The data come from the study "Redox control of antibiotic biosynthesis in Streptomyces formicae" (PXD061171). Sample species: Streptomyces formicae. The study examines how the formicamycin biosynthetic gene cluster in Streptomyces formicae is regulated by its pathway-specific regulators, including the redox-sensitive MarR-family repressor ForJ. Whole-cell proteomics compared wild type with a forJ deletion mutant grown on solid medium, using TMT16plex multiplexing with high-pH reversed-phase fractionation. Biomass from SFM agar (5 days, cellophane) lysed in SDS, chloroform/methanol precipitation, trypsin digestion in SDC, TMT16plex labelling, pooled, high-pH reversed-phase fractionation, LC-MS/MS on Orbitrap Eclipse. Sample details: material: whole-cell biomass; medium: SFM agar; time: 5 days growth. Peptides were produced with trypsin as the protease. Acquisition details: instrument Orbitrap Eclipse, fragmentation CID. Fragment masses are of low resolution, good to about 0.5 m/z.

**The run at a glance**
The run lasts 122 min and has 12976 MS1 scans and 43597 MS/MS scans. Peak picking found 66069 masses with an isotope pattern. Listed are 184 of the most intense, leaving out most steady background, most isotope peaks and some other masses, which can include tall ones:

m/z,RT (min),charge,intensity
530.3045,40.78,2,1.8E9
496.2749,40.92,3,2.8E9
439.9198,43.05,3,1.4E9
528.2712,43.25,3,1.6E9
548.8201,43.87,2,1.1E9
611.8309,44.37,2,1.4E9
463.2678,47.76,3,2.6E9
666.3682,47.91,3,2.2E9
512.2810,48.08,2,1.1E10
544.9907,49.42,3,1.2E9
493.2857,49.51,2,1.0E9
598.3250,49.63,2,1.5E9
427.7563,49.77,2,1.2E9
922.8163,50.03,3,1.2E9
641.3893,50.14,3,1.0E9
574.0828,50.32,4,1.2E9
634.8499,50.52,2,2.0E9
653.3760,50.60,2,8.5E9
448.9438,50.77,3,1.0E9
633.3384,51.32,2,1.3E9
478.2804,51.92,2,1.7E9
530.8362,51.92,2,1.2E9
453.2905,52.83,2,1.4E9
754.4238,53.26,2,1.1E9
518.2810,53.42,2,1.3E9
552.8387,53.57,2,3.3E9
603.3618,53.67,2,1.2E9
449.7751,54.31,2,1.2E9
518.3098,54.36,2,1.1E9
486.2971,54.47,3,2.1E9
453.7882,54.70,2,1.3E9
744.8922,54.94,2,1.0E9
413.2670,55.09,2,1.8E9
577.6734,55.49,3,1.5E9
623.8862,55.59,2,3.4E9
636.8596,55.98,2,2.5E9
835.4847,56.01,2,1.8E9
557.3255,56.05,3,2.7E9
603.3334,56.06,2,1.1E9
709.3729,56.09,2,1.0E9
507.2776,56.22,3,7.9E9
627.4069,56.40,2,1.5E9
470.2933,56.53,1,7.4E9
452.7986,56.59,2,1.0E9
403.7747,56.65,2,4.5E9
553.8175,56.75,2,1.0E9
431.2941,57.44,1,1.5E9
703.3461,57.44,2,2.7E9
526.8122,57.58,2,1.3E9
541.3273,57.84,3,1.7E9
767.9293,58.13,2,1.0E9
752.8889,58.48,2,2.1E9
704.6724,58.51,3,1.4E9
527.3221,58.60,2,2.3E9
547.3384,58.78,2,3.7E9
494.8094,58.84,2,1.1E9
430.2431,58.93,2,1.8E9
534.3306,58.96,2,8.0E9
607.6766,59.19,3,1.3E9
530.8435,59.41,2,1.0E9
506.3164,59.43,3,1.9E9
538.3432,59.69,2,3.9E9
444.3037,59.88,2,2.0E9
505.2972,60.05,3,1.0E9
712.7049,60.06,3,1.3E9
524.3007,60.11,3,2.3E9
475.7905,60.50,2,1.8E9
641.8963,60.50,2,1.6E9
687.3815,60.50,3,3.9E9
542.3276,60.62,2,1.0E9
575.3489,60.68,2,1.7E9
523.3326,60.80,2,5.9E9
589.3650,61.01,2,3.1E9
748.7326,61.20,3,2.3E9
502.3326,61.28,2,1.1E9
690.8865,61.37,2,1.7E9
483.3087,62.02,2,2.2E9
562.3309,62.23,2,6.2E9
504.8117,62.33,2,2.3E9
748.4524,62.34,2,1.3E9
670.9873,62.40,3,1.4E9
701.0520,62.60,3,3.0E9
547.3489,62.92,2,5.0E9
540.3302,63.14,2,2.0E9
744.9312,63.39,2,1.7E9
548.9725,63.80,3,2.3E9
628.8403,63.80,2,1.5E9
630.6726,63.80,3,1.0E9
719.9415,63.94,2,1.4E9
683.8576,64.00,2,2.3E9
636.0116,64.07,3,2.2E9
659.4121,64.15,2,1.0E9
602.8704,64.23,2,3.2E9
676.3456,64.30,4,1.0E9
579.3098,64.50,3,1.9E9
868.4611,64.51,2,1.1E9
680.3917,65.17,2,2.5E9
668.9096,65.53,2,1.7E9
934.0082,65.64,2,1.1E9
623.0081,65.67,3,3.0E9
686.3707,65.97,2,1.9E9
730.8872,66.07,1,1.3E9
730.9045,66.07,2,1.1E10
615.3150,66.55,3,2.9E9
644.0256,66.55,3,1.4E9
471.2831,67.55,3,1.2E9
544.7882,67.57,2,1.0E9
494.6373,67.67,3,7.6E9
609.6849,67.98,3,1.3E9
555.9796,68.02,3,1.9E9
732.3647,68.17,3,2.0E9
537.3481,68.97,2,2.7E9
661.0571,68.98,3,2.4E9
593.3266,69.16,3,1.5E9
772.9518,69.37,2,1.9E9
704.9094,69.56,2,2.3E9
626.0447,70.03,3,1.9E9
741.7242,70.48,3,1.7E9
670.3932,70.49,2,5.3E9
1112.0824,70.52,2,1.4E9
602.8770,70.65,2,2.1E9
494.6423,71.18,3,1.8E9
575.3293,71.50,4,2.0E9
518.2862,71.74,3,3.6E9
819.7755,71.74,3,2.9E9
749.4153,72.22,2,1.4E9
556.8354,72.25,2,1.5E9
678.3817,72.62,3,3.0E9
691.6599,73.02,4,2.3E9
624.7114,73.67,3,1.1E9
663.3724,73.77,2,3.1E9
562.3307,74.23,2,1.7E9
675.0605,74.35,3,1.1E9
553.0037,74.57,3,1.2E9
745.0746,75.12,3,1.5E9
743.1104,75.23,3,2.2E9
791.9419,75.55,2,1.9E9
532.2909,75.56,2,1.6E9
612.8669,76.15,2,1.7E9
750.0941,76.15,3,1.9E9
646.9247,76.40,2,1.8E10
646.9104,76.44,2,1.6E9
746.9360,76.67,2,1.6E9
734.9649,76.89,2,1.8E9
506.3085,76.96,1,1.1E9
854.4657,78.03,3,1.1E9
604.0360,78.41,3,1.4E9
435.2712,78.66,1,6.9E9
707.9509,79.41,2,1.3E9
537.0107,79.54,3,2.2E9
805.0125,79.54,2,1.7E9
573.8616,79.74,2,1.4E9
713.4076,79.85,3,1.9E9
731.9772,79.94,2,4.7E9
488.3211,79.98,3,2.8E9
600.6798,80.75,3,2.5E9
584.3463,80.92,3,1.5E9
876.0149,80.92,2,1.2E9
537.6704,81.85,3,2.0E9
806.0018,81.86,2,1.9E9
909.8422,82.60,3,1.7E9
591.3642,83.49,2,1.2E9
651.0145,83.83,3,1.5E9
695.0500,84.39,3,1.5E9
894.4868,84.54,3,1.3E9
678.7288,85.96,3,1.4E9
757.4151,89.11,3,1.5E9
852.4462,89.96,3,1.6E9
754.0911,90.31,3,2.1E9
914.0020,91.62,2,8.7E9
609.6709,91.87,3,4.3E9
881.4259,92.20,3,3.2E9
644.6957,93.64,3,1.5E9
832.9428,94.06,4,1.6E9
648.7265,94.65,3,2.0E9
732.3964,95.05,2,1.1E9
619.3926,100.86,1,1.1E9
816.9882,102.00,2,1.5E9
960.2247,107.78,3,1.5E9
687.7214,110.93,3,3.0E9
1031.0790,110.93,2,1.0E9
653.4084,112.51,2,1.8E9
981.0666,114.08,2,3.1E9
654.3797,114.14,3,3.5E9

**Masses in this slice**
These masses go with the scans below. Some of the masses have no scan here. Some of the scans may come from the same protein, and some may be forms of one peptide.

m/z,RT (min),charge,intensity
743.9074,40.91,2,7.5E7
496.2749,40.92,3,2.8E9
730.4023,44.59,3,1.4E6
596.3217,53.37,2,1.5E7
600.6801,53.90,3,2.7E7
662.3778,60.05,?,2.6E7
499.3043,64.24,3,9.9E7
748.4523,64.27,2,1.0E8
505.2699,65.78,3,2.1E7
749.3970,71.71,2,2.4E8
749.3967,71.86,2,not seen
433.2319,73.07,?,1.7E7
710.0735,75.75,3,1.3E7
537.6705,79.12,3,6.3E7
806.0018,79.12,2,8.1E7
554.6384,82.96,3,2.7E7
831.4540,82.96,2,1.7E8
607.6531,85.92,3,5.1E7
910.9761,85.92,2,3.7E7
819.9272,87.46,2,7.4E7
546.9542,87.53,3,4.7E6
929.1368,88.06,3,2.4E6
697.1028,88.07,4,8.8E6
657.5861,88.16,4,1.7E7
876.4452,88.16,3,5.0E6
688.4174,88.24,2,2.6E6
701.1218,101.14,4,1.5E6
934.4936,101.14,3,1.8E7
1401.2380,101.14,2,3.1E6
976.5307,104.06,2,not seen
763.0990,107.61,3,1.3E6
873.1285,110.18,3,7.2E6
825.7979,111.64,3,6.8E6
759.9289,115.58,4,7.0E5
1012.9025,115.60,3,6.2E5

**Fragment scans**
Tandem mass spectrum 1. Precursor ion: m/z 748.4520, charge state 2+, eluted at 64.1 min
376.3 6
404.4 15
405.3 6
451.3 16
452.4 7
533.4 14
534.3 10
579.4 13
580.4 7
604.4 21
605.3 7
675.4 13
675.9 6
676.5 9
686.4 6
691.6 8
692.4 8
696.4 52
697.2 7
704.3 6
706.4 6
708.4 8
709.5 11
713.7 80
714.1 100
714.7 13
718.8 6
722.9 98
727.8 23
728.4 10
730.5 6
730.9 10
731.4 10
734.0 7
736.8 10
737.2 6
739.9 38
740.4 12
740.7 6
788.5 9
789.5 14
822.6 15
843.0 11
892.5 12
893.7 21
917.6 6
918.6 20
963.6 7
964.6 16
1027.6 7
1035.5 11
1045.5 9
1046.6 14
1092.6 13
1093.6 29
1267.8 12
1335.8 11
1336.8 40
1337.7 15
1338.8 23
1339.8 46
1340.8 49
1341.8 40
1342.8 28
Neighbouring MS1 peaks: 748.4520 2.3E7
Putative IDs:
1. (+304.21)-VEAALEQK(+304.21) (probable, 90%)
Source protein: Adenylosuccinate synthetase (purA, A0A291QCP7)
Matched peaks: 451.3 is y1, 579.4 is y2, 708.4 is y3, 892.5 is y5, 963.6 is y6, 1092.6 is y7, 404.4 is b1, 533.4 is b2, 604.4 is b3, 675.4 is b4, 788.5 is b5, 917.6 is b6, 1045.5 is b7, 1027.6 is b7-H2O, 376.3 is a1, 739.9 is prec-H2O²⁺, 405.3 is b1 13C, 605.3 is b3 13C

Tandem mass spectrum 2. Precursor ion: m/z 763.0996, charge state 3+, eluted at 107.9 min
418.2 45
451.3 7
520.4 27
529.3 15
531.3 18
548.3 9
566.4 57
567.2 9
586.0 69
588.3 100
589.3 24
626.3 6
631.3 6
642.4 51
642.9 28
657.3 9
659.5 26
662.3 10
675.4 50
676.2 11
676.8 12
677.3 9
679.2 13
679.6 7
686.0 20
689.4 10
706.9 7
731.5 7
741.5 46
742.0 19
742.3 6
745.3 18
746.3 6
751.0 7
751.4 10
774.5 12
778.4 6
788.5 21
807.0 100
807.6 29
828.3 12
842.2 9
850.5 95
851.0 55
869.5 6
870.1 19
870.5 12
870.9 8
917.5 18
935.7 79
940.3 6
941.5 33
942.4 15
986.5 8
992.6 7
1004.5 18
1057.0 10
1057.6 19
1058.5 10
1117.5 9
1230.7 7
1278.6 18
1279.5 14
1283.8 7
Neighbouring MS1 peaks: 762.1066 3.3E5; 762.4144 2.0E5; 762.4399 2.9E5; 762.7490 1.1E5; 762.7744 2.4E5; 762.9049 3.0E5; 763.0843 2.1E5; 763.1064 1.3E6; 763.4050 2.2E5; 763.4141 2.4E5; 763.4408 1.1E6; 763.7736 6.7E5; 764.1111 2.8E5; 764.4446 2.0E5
Putative IDs:
1. (+304.21)-GVVVDPSVLLSELSGLNER (secure, 99%)
Source protein: Adenylosuccinate synthetase (purA, A0A291QCP7)
Matched peaks: 418.2 is y3, 531.3 is y4, 588.3 is y5, 675.4 is y6, 788.5 is y7, 917.5 is y8, 1004.5 is y9, 1117.5 is y10, 1230.7 is y11, 659.5 is b4, 774.5 is b5, 1057.6 is b8, 586.0 is b9²⁺, 1283.8 is b10, 642.4 is b10²⁺, 686.0 is b11²⁺, 807.0 is b13²⁺, 850.5 is b14²⁺, 935.7 is b16²⁺, 992.6 is b17²⁺, 1057.0 is b18²⁺, 657.3 is y6-H2O, 986.5 is y9-H2O, 741.5 is b12-H2O²⁺, 870.1 is b15-H2O²⁺, 589.3 is y5 13C, 676.2 is y6 13C, 1058.5 is b8 13C

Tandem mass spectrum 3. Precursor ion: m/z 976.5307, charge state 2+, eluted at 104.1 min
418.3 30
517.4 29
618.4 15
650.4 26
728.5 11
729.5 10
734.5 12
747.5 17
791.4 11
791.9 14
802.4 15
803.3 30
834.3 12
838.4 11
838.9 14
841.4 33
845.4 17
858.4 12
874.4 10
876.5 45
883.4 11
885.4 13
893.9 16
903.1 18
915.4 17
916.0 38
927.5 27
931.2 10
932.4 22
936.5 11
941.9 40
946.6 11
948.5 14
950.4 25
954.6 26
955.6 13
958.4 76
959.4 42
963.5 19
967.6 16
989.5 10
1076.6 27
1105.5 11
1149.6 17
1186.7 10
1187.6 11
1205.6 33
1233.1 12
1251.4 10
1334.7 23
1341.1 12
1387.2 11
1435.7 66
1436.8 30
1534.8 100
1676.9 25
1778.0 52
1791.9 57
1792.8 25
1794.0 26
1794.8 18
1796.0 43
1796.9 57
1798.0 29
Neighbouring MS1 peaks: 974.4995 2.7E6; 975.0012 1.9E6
Putative IDs:
1. (+304.21)-LVTEELC(+57.02)TWILDR (secure, 99%)
Source protein: DUF676 domain-containing protein (KY5_3666, A0A291QB45)
Matched peaks: 963.5 is y7, 1076.6 is y8, 1205.6 is y9, 1334.7 is y10, 1435.7 is y11, 1534.8 is y12, 418.3 is b1, 517.4 is b2, 618.4 is b3, 747.5 is b4, 876.5 is b5, 989.5 is b6, 1149.6 is b7, 1778.0 is b12, 1187.6 is y9-H2O, 967.6 is prec-H2O²⁺

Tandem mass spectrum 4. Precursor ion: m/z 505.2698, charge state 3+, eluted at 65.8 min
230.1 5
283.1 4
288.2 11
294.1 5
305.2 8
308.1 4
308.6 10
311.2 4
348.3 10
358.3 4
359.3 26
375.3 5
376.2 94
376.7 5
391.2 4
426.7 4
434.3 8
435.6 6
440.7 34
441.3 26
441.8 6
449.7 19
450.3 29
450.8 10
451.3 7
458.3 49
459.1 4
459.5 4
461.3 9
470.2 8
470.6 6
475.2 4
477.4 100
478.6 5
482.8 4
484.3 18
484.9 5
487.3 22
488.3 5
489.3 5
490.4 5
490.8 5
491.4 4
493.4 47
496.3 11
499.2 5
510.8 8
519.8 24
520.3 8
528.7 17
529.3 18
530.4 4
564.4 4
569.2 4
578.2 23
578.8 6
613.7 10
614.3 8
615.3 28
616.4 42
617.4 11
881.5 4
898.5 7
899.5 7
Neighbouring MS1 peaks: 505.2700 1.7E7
Putative IDs:
1. AHC(+57.02)FVPSVSAVALR (secure, 99%)
Source protein: DUF676 domain-containing protein (KY5_3666, A0A291QB45)
Matched peaks: 288.2 is y2, 359.3 is y3, 458.3 is y4, 529.3 is y5, 616.4 is y6, 358.3 is y7²⁺, 615.3 is b5, 898.5 is b8, 449.7 is b8²⁺, 493.4 is b9²⁺, 528.7 is b10²⁺, 578.2 is b11²⁺, 613.7 is b12²⁺, 440.7 is b8-H2O²⁺, 484.3 is b9-H2O²⁺, 519.8 is b10-H2O²⁺, 530.4 is y5 13C, 617.4 is y6 13C

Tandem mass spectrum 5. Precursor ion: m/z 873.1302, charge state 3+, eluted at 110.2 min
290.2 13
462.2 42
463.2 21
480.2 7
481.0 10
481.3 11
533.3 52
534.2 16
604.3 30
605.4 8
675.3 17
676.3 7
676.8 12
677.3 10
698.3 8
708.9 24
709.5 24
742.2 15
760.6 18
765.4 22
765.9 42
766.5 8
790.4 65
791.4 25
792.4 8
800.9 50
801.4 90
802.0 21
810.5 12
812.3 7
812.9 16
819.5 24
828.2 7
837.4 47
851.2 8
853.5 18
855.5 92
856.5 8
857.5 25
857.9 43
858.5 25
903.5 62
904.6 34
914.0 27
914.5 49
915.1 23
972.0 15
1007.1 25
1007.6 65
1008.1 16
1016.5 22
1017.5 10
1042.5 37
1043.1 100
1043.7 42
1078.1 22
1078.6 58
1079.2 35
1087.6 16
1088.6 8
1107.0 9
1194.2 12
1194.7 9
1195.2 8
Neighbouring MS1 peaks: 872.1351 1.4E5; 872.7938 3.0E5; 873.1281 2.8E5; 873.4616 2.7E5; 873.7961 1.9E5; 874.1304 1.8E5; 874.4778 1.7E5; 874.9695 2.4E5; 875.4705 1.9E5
Putative IDs:
1. (+304.21)-SGVLELPTEDALALLDAAAGDDR via the M+1 peak (probable, 90%)
Source protein: Malonyl CoA-acyl carrier protein transacylase (KY5_7334, A0A291QLB3)
Matched peaks: 290.2 is y2, 462.2 is y4, 533.3 is y5, 604.3 is y6, 675.3 is y7, 790.4 is y8, 903.5 is y9, 1016.5 is y10, 1087.6 is y11, 708.9 is b11²⁺, 765.4 is b12²⁺, 801.4 is b13²⁺, 1007.1 is b17²⁺, 1043.1 is b18²⁺, 1078.1 is b19²⁺, 857.5 is y17²⁺ or b14²⁺, 914.0 is y18²⁺ or b15²⁺, 534.2 is y5 13C, 605.4 is y6 13C, 676.3 is y7 13C, 791.4 is y8 13C, 904.6 is y9 13C, 1017.5 is y10 13C, 1088.6 is y11 13C

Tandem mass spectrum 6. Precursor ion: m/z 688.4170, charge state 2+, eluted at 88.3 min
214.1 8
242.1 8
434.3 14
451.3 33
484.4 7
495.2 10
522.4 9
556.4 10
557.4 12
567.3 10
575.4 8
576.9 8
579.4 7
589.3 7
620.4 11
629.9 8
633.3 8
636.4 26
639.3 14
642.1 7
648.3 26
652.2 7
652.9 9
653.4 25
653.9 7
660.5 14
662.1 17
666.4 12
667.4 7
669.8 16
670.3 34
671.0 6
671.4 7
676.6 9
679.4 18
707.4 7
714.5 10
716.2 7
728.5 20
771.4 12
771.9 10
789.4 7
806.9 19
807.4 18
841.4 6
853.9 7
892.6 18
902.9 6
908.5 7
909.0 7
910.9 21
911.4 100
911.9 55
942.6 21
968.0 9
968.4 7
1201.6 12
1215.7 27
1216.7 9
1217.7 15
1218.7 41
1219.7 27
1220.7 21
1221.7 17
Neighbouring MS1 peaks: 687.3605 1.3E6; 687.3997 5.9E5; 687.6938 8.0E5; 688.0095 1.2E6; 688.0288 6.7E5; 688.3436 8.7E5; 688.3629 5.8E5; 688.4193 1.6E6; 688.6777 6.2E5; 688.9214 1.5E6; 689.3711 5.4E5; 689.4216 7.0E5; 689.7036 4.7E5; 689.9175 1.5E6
Putative IDs:
1. (+304.21)-ETLPFPLVR (probable, 90%)
Source protein: Lysine--tRNA ligase (lysS, A0A291QLJ3)
Matched peaks: 484.4 is y4, 728.5 is y6, 841.4 is y7, 942.6 is y8, 434.3 is b1, 648.3 is b3, 892.6 is b5, 1201.6 is b8, 620.4 is a3, 679.4 is prec-H2O²⁺

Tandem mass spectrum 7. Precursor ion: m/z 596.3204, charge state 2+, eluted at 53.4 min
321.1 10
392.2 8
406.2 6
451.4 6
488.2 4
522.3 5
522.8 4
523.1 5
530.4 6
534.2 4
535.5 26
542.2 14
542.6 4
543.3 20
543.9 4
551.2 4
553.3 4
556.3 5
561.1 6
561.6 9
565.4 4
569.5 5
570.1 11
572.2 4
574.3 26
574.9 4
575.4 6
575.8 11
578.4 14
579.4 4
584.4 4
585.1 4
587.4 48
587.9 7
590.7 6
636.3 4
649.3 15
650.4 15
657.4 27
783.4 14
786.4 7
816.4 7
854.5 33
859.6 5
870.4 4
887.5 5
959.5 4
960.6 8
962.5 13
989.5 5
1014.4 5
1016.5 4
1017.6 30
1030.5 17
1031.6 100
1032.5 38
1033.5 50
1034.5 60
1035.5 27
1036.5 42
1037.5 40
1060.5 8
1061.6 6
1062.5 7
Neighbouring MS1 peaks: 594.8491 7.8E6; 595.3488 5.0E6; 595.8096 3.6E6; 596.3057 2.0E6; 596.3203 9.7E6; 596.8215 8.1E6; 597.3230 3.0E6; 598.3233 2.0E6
Putative IDs:
1. (+304.21)-TETFAYR (secure, 99%)
Source protein: Malonyl CoA-acyl carrier protein transacylase (KY5_7334, A0A291QLB3)
Matched peaks: 556.3 is y4, 657.4 is y5, 786.4 is y6, 406.2 is b1, 535.5 is b2, 636.3 is b3, 783.4 is b4, 854.5 is b5, 1017.6 is b6, 321.1 is y2-NH3, 392.2 is y3-NH3, 587.4 is prec-H2O²⁺

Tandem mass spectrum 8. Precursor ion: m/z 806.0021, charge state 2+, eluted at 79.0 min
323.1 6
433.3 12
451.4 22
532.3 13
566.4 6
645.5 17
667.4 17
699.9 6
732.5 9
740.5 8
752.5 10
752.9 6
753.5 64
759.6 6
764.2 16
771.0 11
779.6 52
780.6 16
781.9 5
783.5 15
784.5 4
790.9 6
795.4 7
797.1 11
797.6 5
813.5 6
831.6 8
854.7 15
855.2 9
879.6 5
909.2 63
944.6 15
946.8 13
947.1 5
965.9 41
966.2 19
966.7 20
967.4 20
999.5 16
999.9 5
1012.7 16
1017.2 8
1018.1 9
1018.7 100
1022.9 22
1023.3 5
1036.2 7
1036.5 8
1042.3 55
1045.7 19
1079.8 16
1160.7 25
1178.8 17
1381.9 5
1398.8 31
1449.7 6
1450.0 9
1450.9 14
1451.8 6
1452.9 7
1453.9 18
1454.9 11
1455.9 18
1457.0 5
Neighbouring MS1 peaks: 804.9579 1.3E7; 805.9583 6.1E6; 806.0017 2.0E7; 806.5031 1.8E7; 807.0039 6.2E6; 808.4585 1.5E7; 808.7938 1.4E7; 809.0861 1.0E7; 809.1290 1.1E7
Putative IDs:
1. (+304.21)-QVLSVITDK(+304.21) (secure, 99%)
Source protein: Large ribosomal subunit protein bL17 (rplQ, A0A291QDQ5)
Matched peaks: 451.4 is y1, 566.4 is y2, 667.4 is y3, 879.6 is y5, 1079.8 is y7, 1178.8 is y8, 433.3 is b1, 532.3 is b2, 645.5 is b3, 732.5 is b4, 831.6 is b5, 944.6 is b6, 1045.7 is b7, 1160.7 is b8, 813.5 is b5-H2O, 797.1 is prec-H2O²⁺

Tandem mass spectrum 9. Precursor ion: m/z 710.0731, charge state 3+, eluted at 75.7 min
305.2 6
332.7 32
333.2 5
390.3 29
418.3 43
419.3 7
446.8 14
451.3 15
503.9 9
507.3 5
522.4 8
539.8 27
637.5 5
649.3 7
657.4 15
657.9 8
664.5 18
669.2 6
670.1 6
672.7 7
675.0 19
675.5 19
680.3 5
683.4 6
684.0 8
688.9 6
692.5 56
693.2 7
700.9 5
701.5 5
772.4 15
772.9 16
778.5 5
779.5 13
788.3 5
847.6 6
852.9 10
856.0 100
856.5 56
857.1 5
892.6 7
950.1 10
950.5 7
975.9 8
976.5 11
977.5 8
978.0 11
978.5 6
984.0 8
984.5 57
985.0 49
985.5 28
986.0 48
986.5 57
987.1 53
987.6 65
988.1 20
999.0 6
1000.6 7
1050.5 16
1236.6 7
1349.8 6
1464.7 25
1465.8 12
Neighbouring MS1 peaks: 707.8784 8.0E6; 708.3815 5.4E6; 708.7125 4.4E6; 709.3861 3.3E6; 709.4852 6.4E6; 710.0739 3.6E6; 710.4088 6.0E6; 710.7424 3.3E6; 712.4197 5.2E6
Putative IDs:
1. (+304.21)-IPVC(+57.02)VAYEIDGK(+304.21)R (probable, 90%)
Source protein: Adenylosuccinate synthetase (purA, A0A291QCP7)
Matched peaks: 664.5 is y3, 332.7 is y3²⁺, 779.5 is y4, 892.6 is y5, 856.0 is y12²⁺, 418.3 is b1, 1236.6 is b8, 1349.8 is b9, 675.5 is b9²⁺, 1464.7 is b10, 978.0 is b12²⁺, 390.3 is a1 or y4²⁺, 419.3 is b1 13C, 1465.8 is b10 13C

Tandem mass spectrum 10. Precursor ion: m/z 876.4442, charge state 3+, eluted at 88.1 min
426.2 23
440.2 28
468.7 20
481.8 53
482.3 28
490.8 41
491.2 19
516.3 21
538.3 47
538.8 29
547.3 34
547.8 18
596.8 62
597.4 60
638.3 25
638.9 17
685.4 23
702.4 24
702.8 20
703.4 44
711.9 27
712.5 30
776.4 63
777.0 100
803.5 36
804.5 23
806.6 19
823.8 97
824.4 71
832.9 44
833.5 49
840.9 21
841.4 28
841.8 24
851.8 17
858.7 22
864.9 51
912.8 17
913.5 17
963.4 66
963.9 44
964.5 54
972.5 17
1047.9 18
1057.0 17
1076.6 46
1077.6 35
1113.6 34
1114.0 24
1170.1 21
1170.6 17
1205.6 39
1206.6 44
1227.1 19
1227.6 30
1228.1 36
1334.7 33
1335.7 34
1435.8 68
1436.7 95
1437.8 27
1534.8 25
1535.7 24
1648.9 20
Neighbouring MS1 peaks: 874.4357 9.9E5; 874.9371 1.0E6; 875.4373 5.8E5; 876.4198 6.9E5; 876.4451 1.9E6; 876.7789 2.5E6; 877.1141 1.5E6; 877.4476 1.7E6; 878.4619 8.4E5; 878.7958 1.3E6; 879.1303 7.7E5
Relative to scan 3, the neutral mass is about 675.26 Da heavier. Recurring here: that scan's y8, y9, y10, y11 and y12.
Putative IDs:
1. (+304.21)-HNEGHTLVTEELC(+57.02)TWILDR (secure, 99%)
Source protein: DUF676 domain-containing protein (KY5_3666, A0A291QB45)
Matched peaks: 516.3 is y4, 702.4 is y5, 803.5 is y6, 482.3 is y7²⁺, 1076.6 is y8, 1205.6 is y9, 1334.7 is y10, 1435.8 is y11, 1534.8 is y12, 824.4 is y13²⁺, 972.5 is y16²⁺, 685.4 is b3, 440.2 is b5²⁺, 490.8 is b6²⁺, 547.3 is b7²⁺, 596.8 is b8²⁺, 711.9 is b10²⁺, 776.4 is b11²⁺, 832.9 is b12²⁺, 912.8 is b13²⁺, 963.9 is b14²⁺, 1057.0 is b15²⁺, 1170.1 is b17²⁺, 1227.6 is b18²⁺, 638.3 is b9-H2O²⁺, 702.8 is b10-H2O²⁺, 804.5 is y6 13C, 1077.6 is y8 13C, 1335.7 is y10 13C, 1535.7 is y12 13C

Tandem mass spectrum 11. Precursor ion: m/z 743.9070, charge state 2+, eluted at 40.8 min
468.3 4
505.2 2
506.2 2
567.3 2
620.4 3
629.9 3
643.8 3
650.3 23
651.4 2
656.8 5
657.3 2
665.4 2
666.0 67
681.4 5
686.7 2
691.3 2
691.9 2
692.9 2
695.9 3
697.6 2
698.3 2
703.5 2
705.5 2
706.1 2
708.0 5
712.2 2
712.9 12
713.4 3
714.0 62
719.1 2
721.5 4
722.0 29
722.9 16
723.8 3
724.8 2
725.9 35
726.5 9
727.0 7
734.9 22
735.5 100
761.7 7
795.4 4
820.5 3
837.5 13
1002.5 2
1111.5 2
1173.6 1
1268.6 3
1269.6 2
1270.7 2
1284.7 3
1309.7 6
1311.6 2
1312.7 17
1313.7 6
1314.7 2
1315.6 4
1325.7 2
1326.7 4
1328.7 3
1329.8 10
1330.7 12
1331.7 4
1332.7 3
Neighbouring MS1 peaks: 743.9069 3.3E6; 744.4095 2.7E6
Putative IDs:
1. (+304.21)-YVNRPGGYTR (secure, 99%)
Source protein: Large ribosomal subunit protein bL17 (rplQ, A0A291QDQ5)
Matched peaks: 650.3 is y6, 468.3 is b1, 567.3 is b2, 681.4 is b3, 837.5 is b4, 1312.7 is b9, 820.5 is b4-NH3, 1284.7 is a9, 734.9 is prec-H2O²⁺, 651.4 is y6 13C, 1313.7 is b9 13C

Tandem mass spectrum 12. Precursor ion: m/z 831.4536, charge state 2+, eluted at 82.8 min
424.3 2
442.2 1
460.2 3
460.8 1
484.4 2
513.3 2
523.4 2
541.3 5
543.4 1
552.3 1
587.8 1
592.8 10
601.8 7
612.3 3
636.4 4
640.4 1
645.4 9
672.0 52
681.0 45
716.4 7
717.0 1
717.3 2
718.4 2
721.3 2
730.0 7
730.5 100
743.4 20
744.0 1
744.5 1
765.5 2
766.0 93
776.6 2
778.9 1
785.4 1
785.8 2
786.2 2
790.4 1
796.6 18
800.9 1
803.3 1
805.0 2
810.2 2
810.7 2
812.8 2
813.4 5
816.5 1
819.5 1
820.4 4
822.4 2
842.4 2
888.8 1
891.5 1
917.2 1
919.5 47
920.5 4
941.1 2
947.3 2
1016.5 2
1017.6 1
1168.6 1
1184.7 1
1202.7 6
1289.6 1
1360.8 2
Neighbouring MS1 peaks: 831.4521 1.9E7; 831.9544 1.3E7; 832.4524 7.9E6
Putative IDs:
1. (+304.21)-AHC(+57.02)FVPSVSAVAL (secure, 99%)
Source protein: DUF676 domain-containing protein (KY5_3666, A0A291QB45)
Matched peaks: 460.2 is y5, 743.4 is y8, 820.4 is b4, 919.5 is b5, 1202.7 is b8, 601.8 is b8²⁺, 1360.8 is b10, 681.0 is b10²⁺, 730.5 is b11²⁺, 766.0 is b12²⁺, 541.3 is y6-H2O, 592.8 is b8-H2O²⁺, 672.0 is b10-H2O²⁺, 645.4 is a3 or b9²⁺, 920.5 is b5 13C

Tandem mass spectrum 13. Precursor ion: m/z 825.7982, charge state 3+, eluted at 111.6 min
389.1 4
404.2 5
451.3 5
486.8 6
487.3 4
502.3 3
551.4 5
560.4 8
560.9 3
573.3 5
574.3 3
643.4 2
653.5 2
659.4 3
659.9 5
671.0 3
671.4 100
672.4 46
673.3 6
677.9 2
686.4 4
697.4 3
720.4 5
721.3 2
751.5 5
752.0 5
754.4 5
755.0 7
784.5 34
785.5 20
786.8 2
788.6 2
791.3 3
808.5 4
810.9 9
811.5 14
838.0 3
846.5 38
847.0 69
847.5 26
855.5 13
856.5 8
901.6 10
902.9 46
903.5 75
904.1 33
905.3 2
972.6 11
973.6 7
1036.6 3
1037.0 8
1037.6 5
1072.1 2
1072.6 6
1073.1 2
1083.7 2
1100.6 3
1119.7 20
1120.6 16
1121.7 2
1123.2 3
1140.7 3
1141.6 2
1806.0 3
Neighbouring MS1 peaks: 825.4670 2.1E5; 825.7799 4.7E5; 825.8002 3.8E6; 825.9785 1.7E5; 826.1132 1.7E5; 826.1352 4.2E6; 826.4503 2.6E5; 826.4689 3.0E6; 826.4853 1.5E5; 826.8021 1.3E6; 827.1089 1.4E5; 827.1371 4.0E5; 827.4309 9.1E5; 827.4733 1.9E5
Putative IDs:
1. (+304.21)-LAADLLAFSEGDLALPGLATGR (secure, 99%)
Source protein: Malonyl CoA-acyl carrier protein transacylase (KY5_7334, A0A291QLB3)
Matched peaks: 404.2 is y4, 671.4 is y7, 784.5 is y8, 855.5 is y9, 1083.7 is y11, 1140.7 is y12, 560.4 is b3, 788.6 is b5, 901.6 is b6, 972.6 is b7, 1119.7 is b8, 754.4 is b12²⁺, 810.9 is b13²⁺, 846.5 is b14²⁺, 902.9 is b15²⁺, 1036.6 is b18²⁺, 1072.1 is b19²⁺, 653.5 is y7-H2O, 672.4 is y7 13C, 785.5 is y8 13C, 856.5 is y9 13C, 973.6 is b7 13C, 1120.6 is b8 13C, 1141.6 is y12 13C

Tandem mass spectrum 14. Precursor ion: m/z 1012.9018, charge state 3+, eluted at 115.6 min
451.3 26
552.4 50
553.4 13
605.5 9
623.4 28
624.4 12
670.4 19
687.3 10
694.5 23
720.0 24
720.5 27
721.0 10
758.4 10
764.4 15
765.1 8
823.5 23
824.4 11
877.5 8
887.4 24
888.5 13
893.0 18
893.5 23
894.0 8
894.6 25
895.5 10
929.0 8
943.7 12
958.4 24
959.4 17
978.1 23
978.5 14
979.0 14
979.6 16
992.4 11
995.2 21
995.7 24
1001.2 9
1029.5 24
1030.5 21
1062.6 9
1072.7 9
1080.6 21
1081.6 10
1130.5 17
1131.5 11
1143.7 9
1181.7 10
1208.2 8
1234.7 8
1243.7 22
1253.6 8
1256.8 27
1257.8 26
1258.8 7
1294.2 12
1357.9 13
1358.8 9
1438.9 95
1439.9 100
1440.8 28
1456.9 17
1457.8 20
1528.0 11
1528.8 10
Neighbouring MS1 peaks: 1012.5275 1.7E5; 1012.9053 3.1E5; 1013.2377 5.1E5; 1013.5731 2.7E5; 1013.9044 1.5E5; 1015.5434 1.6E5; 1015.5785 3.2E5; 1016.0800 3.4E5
Putative IDs:
1. (+304.21)-AIIELVEALTVAQEATGEAEAATK(+304.21) (secure, 99%)
Source protein: Large ribosomal subunit protein bL17 (rplQ, A0A291QDQ5)
Matched peaks: 451.3 is y1, 552.4 is y2, 623.4 is y3, 694.5 is y4, 823.5 is y5, 894.6 is y6, 1080.6 is y8, 1181.7 is y9, 943.7 is b6, 1072.7 is b7, 1143.7 is b8, 1256.8 is b9, 1357.9 is b10, 1456.9 is b11, 1528.0 is b12, 764.4 is b12²⁺, 893.0 is b14²⁺, 929.0 is b15²⁺, 877.5 is y6-NH3, 1062.6 is y8-H2O, 1438.9 is b11-H2O, 1439.9 is b11-NH3, 553.4 is y2 13C, 624.4 is y3 13C, 824.4 is y5 13C, 895.5 is y6 13C, 1081.6 is y8 13C, 1257.8 is b9 13C, 1358.8 is b10 13C, 1440.8 is b11-NH3 13C, 1528.8 is b12 13C

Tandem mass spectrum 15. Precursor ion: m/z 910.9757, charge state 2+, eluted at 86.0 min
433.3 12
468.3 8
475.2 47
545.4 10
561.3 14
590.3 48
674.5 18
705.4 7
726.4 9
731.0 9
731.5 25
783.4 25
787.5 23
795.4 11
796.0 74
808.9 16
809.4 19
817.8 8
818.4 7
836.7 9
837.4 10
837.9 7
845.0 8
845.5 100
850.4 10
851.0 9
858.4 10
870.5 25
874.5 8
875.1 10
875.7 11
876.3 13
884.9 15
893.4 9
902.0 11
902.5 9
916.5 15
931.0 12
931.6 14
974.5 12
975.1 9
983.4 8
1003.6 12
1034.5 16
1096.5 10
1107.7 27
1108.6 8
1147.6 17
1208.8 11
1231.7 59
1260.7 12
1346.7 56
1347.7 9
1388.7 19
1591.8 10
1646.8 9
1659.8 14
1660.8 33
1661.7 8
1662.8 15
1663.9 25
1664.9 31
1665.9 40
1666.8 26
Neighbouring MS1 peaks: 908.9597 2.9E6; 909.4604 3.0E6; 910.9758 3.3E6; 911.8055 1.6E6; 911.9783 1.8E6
Putative IDs:
1. (+304.21)-QQLLESIDDWNR (secure, 99%)
Source protein: YbjN domain-containing protein (KY5_4245, A0A291QCS2)
Matched peaks: 475.2 is y3, 590.3 is y4, 705.4 is y5, 818.4 is y6, 1034.5 is y8, 1147.6 is y9, 1260.7 is y10, 1388.7 is y11, 433.3 is b1, 561.3 is b2, 674.5 is b3, 787.5 is b4, 916.5 is b5, 1003.6 is b6, 1231.7 is b8, 1346.7 is b9, 1646.8 is b11, 902.0 is prec-H2O²⁺, 1347.7 is b9 13C

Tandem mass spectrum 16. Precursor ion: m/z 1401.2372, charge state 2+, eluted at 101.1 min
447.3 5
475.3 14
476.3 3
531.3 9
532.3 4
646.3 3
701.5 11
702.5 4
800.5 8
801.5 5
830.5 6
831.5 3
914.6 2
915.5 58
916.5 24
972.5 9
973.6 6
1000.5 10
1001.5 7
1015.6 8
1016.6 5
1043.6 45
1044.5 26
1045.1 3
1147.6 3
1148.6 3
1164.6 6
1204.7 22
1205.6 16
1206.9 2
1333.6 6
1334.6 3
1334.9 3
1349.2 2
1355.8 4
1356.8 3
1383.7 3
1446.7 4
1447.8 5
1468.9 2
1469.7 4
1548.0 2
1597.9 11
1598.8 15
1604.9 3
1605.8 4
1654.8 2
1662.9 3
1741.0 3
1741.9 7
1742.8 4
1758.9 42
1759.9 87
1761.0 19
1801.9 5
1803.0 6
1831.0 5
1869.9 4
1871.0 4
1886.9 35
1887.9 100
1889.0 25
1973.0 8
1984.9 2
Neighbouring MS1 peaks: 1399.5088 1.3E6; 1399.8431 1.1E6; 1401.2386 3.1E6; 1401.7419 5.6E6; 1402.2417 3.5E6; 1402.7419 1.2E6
Putative IDs:
1. (+304.21)-GLPEVDGAPGGTLEGFGILADELNR (secure, 99%)
Source protein: DUF676 domain-containing protein (KY5_3666, A0A291QB45)
Matched peaks: 531.3 is y4, 646.3 is y5, 830.5 is y7, 1000.5 is y9, 1147.6 is y10, 1204.7 is y11, 1333.6 is y12, 1446.7 is y13, 1604.9 is y15, 1758.9 is y17, 1886.9 is y19, 475.3 is b2, 701.5 is b4, 800.5 is b5, 915.5 is b6, 972.5 is b7, 1043.6 is b8, 1355.8 is b12, 1468.9 is b13, 1597.9 is b14, 1654.8 is b15, 1801.9 is b16, 1741.0 is y17-H2O, 1741.9 is y17-NH3, 1869.9 is y19-NH3, 1984.9 is y20-NH3, 447.3 is a2, 1015.6 is a8, 1831.0 is a17, 476.3 is b2 13C, 532.3 is y4 13C, 702.5 is b4 13C, 801.5 is b5 13C, 916.5 is b6 13C, 973.6 is b7 13C, 1044.5 is b8 13C, 1205.6 is y11 13C, 1334.6 is y12 13C, 1356.8 is b12 13C, 1742.8 is y17-NH3 13C, 1803.0 is b16 13C, 1871.0 is y19-NH3 13C

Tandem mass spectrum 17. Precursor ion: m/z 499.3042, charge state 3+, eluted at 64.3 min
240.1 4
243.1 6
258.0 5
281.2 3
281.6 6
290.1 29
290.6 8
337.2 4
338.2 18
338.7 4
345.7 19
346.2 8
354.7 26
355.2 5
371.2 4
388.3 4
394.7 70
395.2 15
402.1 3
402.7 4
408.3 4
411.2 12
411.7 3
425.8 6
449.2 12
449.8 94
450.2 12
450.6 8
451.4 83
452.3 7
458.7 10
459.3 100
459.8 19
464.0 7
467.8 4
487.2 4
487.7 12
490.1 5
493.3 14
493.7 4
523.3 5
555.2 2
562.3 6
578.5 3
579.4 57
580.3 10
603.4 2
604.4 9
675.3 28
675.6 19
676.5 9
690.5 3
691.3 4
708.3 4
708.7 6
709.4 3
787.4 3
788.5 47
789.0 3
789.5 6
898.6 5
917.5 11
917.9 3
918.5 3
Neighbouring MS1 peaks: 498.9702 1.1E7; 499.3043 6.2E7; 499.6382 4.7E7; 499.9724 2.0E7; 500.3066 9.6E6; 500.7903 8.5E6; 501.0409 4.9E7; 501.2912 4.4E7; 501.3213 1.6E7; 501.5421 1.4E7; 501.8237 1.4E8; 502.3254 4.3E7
The same neutral mass as scan 1, at another charge and at about the same time. Shared peaks include that scan's b3, b4, b5, b6, y1 and y2.
Putative IDs:
1. (+304.21)-VEAALEQK(+304.21) (secure, 99%)
Source protein: Adenylosuccinate synthetase (purA, A0A291QCP7)
Matched peaks: 451.4 is y1, 579.4 is y2, 354.7 is y3²⁺, 411.2 is y4²⁺, 604.4 is b3, 675.3 is b4, 338.2 is b4²⁺, 788.5 is b5, 394.7 is b5²⁺, 917.5 is b6, 459.3 is b6²⁺, 523.3 is b7²⁺, 690.5 is y3-H2O, 493.3 is prec-H2O³⁺, 452.3 is y1 13C, 580.3 is y2 13C

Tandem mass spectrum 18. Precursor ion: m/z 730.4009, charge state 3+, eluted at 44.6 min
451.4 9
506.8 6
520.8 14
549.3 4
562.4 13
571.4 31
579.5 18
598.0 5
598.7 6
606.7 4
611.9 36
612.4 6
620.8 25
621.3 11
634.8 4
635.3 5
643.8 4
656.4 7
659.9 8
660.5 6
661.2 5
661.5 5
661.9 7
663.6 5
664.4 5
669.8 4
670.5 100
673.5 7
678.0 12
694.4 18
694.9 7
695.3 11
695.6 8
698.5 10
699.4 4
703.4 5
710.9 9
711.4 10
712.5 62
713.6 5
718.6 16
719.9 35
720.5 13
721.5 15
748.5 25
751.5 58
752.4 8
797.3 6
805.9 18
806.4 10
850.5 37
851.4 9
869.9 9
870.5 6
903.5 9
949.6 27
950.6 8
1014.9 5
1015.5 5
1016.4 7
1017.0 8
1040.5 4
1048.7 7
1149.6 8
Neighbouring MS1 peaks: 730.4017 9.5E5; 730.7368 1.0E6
Putative IDs:
1. (+304.21)-QGGNNAGHTVVVGDQK(+304.21) (secure, 99%)
Source protein: Adenylosuccinate synthetase (purA, A0A291QCP7)
Matched peaks: 451.4 is y1, 579.5 is y2, 694.4 is y3, 751.5 is y4, 850.5 is y5, 949.6 is y6, 1048.7 is y7, 1149.6 is y8, 643.8 is y9²⁺, 903.5 is b7, 1040.5 is b8, 520.8 is b8²⁺, 571.4 is b9²⁺, 620.8 is b10²⁺, 670.5 is b11²⁺, 719.9 is b12²⁺, 748.5 is b13²⁺, 805.9 is b14²⁺, 869.9 is b15²⁺, 611.9 is b10-H2O²⁺, 710.9 is b12-H2O²⁺, 562.4 is y2-NH3 or b9-H2O²⁺, 752.4 is y4 13C, 851.4 is y5 13C, 950.6 is y6 13C

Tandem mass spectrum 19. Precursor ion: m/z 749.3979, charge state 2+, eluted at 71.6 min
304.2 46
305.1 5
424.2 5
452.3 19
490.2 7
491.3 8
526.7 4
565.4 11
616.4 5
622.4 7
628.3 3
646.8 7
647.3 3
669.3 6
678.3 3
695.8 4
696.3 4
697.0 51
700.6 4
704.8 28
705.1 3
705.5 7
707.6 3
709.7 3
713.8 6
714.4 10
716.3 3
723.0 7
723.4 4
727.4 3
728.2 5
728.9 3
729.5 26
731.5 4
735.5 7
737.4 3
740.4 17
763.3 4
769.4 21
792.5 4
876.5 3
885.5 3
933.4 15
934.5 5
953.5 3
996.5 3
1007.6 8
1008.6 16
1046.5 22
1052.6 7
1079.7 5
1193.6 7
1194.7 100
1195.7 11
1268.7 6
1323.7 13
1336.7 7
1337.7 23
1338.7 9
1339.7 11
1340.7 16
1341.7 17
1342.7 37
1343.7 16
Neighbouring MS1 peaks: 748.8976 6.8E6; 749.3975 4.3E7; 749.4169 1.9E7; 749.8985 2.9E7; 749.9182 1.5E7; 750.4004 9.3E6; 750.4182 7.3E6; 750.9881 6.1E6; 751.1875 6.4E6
Putative IDs:
1. (+304.21)-FIGLGSEADER (secure, 99%)
Source protein: DUF676 domain-containing protein (KY5_3666, A0A291QB45)
Matched peaks: 304.2 is y2, 490.2 is y4, 763.3 is y7, 876.5 is y8, 933.4 is y9, 1046.5 is y10, 452.3 is b1, 565.4 is b2, 622.4 is b3, 735.5 is b4, 792.5 is b5, 1008.6 is b7, 1079.7 is b8, 1194.7 is b9, 1323.7 is b10, 424.2 is a1, 707.6 is a4, 740.4 is prec-H2O²⁺, 934.5 is y9 13C, 1195.7 is b9 13C

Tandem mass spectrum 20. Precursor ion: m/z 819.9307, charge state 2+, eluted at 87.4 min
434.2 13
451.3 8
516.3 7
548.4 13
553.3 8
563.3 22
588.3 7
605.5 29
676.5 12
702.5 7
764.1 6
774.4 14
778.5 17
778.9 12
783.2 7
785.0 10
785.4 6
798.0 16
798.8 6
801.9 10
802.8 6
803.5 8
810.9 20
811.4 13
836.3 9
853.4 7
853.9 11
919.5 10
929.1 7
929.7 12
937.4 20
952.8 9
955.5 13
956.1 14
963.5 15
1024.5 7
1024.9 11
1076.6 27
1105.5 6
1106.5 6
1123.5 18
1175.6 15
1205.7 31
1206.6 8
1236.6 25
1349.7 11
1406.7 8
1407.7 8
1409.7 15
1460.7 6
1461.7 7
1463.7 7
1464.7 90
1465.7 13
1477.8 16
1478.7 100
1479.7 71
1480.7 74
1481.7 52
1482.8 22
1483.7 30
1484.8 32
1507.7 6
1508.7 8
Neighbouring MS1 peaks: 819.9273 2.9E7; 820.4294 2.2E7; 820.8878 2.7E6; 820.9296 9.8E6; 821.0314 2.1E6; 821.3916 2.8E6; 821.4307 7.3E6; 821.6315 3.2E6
Against scan 3, this peptide measures about 313.20 Da lighter. The peaks in common include that scan's y7, y8 and y9. Moved by the same mass: scan 3's b4 to 434.2 (b1 here), b5 to 563.3 (b2 here), b6 to 676.5 (b3 here), b7 to 836.3 (b4 here), b12 to 1464.7 (b9 here).
Putative IDs:
1. (+304.21)-EELC(+57.02)TWILDR (secure, 99%)
Source protein: DUF676 domain-containing protein (KY5_3666, A0A291QB45)
Matched peaks: 516.3 is y4, 702.5 is y5, 803.5 is y6, 963.5 is y7, 1076.6 is y8, 1205.7 is y9, 434.2 is b1, 563.3 is b2, 676.5 is b3, 836.3 is b4, 937.4 is b5, 1123.5 is b6, 1236.6 is b7, 1349.7 is b8, 1464.7 is b9, 785.4 is y6-H2O, 919.5 is b5-H2O, 1105.5 is b6-H2O, 810.9 is prec-H2O²⁺, 1206.6 is y9 13C, 1465.7 is b9 13C

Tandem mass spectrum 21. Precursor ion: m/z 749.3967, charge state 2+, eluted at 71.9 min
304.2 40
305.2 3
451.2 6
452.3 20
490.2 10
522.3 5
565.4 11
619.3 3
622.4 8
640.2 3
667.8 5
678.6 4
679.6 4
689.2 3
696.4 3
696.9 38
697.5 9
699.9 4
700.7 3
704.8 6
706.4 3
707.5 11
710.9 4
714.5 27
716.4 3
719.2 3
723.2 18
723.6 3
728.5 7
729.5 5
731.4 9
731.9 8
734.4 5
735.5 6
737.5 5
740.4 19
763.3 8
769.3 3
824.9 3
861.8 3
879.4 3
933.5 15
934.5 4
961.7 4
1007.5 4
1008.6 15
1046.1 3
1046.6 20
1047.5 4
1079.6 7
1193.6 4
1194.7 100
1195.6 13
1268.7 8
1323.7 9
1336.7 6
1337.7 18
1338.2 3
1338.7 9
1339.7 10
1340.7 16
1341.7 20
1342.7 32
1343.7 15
The same precursor as scan 19 and at about the same time. Recurring here: that scan's b8, b9, b10, y2, y4, y7, y9 and y10.
Putative IDs:
1. (+304.21)-FIGLGSEADER (secure, 99%)
Source protein: DUF676 domain-containing protein (KY5_3666, A0A291QB45)
Matched peaks: 304.2 is y2, 490.2 is y4, 619.3 is y5, 706.4 is y6, 763.3 is y7, 933.5 is y9, 1046.6 is y10, 452.3 is b1, 565.4 is b2, 622.4 is b3, 735.5 is b4, 879.4 is b6, 1008.6 is b7, 1079.6 is b8, 1194.7 is b9, 1323.7 is b10, 707.5 is a4, 740.4 is prec-H2O²⁺, 934.5 is y9 13C, 1047.5 is y10 13C, 1195.6 is b9 13C

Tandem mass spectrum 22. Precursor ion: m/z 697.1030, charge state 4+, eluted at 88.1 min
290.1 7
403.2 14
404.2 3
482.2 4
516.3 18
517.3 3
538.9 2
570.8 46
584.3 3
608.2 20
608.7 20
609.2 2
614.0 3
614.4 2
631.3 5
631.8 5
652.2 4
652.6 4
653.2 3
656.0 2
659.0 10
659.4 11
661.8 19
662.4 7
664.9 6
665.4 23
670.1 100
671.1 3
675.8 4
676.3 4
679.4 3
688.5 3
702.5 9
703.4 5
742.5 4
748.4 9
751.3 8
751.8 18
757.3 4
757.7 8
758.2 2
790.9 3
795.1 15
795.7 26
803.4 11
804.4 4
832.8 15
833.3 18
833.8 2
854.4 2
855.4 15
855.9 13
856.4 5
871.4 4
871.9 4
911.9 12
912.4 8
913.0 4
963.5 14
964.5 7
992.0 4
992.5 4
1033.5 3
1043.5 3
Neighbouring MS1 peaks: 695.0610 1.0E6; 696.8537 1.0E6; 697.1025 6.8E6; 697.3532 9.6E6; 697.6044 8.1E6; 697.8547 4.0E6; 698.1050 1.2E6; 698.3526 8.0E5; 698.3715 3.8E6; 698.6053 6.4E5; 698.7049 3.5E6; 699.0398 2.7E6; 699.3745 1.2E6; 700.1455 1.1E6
Relative to scan 10, this peptide measures about 158.07 Da heavier. Shared peaks include scan 10's y4, y5 and y6. Moved by the same mass, divided by the ion's charge: that scan's b8²⁺ to 675.8 (b10²⁺ here), b10²⁺ to 790.9 (b12²⁺ here), b11²⁺ to 855.4 (b13²⁺ here), b12²⁺ to 911.9 (b14²⁺ here), b13²⁺ to 992.0 (b15²⁺ here).
Putative IDs:
1. (+304.21)-ASHNEGHTLVTEELC(+57.02)TWILDR (secure, 99%)
Source protein: DUF676 domain-containing protein (KY5_3666, A0A291QB45)
Matched peaks: 290.1 is y2, 403.2 is y3, 516.3 is y4, 702.5 is y5, 803.4 is y6, 963.5 is y7, 675.8 is b10²⁺, 790.9 is b12²⁺, 855.4 is b13²⁺, 570.8 is b13³⁺, 911.9 is b14²⁺, 608.7 is b14³⁺, 992.0 is b15²⁺, 661.8 is b15³⁺, 795.1 is b18³⁺, 832.8 is b19³⁺, 659.0 is y10-H2O²⁺, 404.2 is y3 13C, 517.3 is y4 13C, 703.4 is y5 13C, 804.4 is y6 13C, 964.5 is y7 13C

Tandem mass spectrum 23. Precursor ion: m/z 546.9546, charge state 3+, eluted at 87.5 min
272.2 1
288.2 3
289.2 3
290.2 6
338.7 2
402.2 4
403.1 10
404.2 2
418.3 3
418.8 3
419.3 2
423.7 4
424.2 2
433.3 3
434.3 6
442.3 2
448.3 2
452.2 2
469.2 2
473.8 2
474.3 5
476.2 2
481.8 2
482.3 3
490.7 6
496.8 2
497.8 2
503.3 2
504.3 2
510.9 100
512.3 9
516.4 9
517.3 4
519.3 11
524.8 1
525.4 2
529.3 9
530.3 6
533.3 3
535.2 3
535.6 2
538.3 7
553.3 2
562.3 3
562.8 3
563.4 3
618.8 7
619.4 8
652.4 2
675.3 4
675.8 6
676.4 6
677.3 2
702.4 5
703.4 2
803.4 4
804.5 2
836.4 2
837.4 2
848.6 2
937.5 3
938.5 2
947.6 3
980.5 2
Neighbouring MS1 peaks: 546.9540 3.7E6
The same neutral mass as scan 20, in a different charge state and at about the same time. The peaks in common include scan 20's b1, b2, b3, b4, b5, y4, y5 and y6.
Putative IDs:
1. (+304.21)-EELC(+57.02)TWILDR (secure, 99%)
Source protein: DUF676 domain-containing protein (KY5_3666, A0A291QB45)
Matched peaks: 290.2 is y2, 403.1 is y3, 516.4 is y4, 702.4 is y5, 803.4 is y6, 402.2 is y6²⁺, 482.3 is y7²⁺, 434.3 is b1, 563.4 is b2, 676.4 is b3, 836.4 is b4, 937.5 is b5, 562.3 is b6²⁺, 618.8 is b7²⁺, 404.2 is y3 13C, 517.3 is y4 13C, 677.3 is b3 13C, 703.4 is y5 13C, 804.5 is y6 13C, 938.5 is b5 13C

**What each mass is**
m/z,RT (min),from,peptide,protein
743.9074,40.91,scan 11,(+304.21)-YVNRPGGYTR,rplQ
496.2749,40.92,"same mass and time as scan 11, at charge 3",(+304.21)-YVNRPGGYTR,rplQ
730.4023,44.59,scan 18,(+304.21)-QGGNNAGHTVVVGDQK(+304.21),purA
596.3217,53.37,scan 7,(+304.21)-TETFAYR,Malonyl CoA-acyl carrier protein transacylase (A0A291QLB3)
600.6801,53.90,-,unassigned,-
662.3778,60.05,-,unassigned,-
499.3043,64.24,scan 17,(+304.21)-VEAALEQK(+304.21),purA
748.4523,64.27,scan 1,(+304.21)-VEAALEQK(+304.21),purA
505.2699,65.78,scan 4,AHC(+57.02)FVPSVSAVALR,DUF676 domain-containing protein (A0A291QB45)
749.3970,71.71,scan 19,(+304.21)-FIGLGSEADER,DUF676 domain-containing protein (A0A291QB45)
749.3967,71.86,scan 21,(+304.21)-FIGLGSEADER,DUF676 domain-containing protein (A0A291QB45)
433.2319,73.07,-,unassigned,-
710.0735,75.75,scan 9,(+304.21)-IPVC(+57.02)VAYEIDGK(+304.21)R,purA
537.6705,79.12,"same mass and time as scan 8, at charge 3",(+304.21)-QVLSVITDK(+304.21),rplQ
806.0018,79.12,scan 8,(+304.21)-QVLSVITDK(+304.21),rplQ
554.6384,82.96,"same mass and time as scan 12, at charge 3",(+304.21)-AHC(+57.02)FVPSVSAVAL,DUF676 domain-containing protein (A0A291QB45)
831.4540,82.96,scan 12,(+304.21)-AHC(+57.02)FVPSVSAVAL,DUF676 domain-containing protein (A0A291QB45)
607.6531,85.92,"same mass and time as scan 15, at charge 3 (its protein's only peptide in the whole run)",(+304.21)-QQLLESIDDWNR,YbjN domain-containing protein (A0A291QCS2) (rests on one peptide)
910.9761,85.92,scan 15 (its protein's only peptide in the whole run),(+304.21)-QQLLESIDDWNR,YbjN domain-containing protein (A0A291QCS2) (rests on one peptide)
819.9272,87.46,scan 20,(+304.21)-EELC(+57.02)TWILDR,DUF676 domain-containing protein (A0A291QB45)
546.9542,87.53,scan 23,(+304.21)-EELC(+57.02)TWILDR,DUF676 domain-containing protein (A0A291QB45)
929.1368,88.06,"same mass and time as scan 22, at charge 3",(+304.21)-ASHNEGHTLVTEELC(+57.02)TWILDR,DUF676 domain-containing protein (A0A291QB45)
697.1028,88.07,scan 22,(+304.21)-ASHNEGHTLVTEELC(+57.02)TWILDR,DUF676 domain-containing protein (A0A291QB45)
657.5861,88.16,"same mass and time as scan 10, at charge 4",(+304.21)-HNEGHTLVTEELC(+57.02)TWILDR,DUF676 domain-containing protein (A0A291QB45)
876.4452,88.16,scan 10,(+304.21)-HNEGHTLVTEELC(+57.02)TWILDR,DUF676 domain-containing protein (A0A291QB45)
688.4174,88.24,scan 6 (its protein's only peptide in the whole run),(+304.21)-ETLPFPLVR,lysS (rests on one peptide)
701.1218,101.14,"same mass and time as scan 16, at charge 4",(+304.21)-GLPEVDGAPGGTLEGFGILADELNR,DUF676 domain-containing protein (A0A291QB45)
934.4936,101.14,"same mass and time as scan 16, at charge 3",(+304.21)-GLPEVDGAPGGTLEGFGILADELNR,DUF676 domain-containing protein (A0A291QB45)
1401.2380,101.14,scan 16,(+304.21)-GLPEVDGAPGGTLEGFGILADELNR,DUF676 domain-containing protein (A0A291QB45)
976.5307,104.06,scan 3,(+304.21)-LVTEELC(+57.02)TWILDR,DUF676 domain-containing protein (A0A291QB45)
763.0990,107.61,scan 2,(+304.21)-GVVVDPSVLLSELSGLNER,purA
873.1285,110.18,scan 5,(+304.21)-SGVLELPTEDALALLDAAAGDDR via the M+1 peak,Malonyl CoA-acyl carrier protein transacylase (A0A291QLB3)
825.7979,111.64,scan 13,(+304.21)-LAADLLAFSEGDLALPGLATGR,Malonyl CoA-acyl carrier protein transacylase (A0A291QLB3)
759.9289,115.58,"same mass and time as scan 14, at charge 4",(+304.21)-AIIELVEALTVAQEATGEAEAATK(+304.21),rplQ
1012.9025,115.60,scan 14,(+304.21)-AIIELVEALTVAQEATGEAEAATK(+304.21),rplQ

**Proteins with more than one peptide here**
- Scans 1, 2, 9, 17 and 18: 4 peptides of Adenylosuccinate synthetase (purA, A0A291QCP7). These scans cover residues 34-49, 71-89, 160-167 and 340-352 of its 427 residues.
- Scans 3, 4, 10, 12, 16, 19, 20, 21, 22 and 23: 8 peptides of DUF676 domain-containing protein (KY5_3666, A0A291QB45). These scans cover residues 313-337, 341-365 and 391-411 of its 413 residues.
- Scans 5, 7 and 13: 3 peptides of Malonyl CoA-acyl carrier protein transacylase (KY5_7334, A0A291QLB3). These scans cover residues 172-178, 277-298 and 3828-3850 of its 4067 residues.
- Scans 8, 11 and 14: 3 peptides of Large ribosomal subunit protein bL17 (rplQ, A0A291QDQ5). These scans cover residues 65-73, 87-96 and 111-134 of its 163 residues.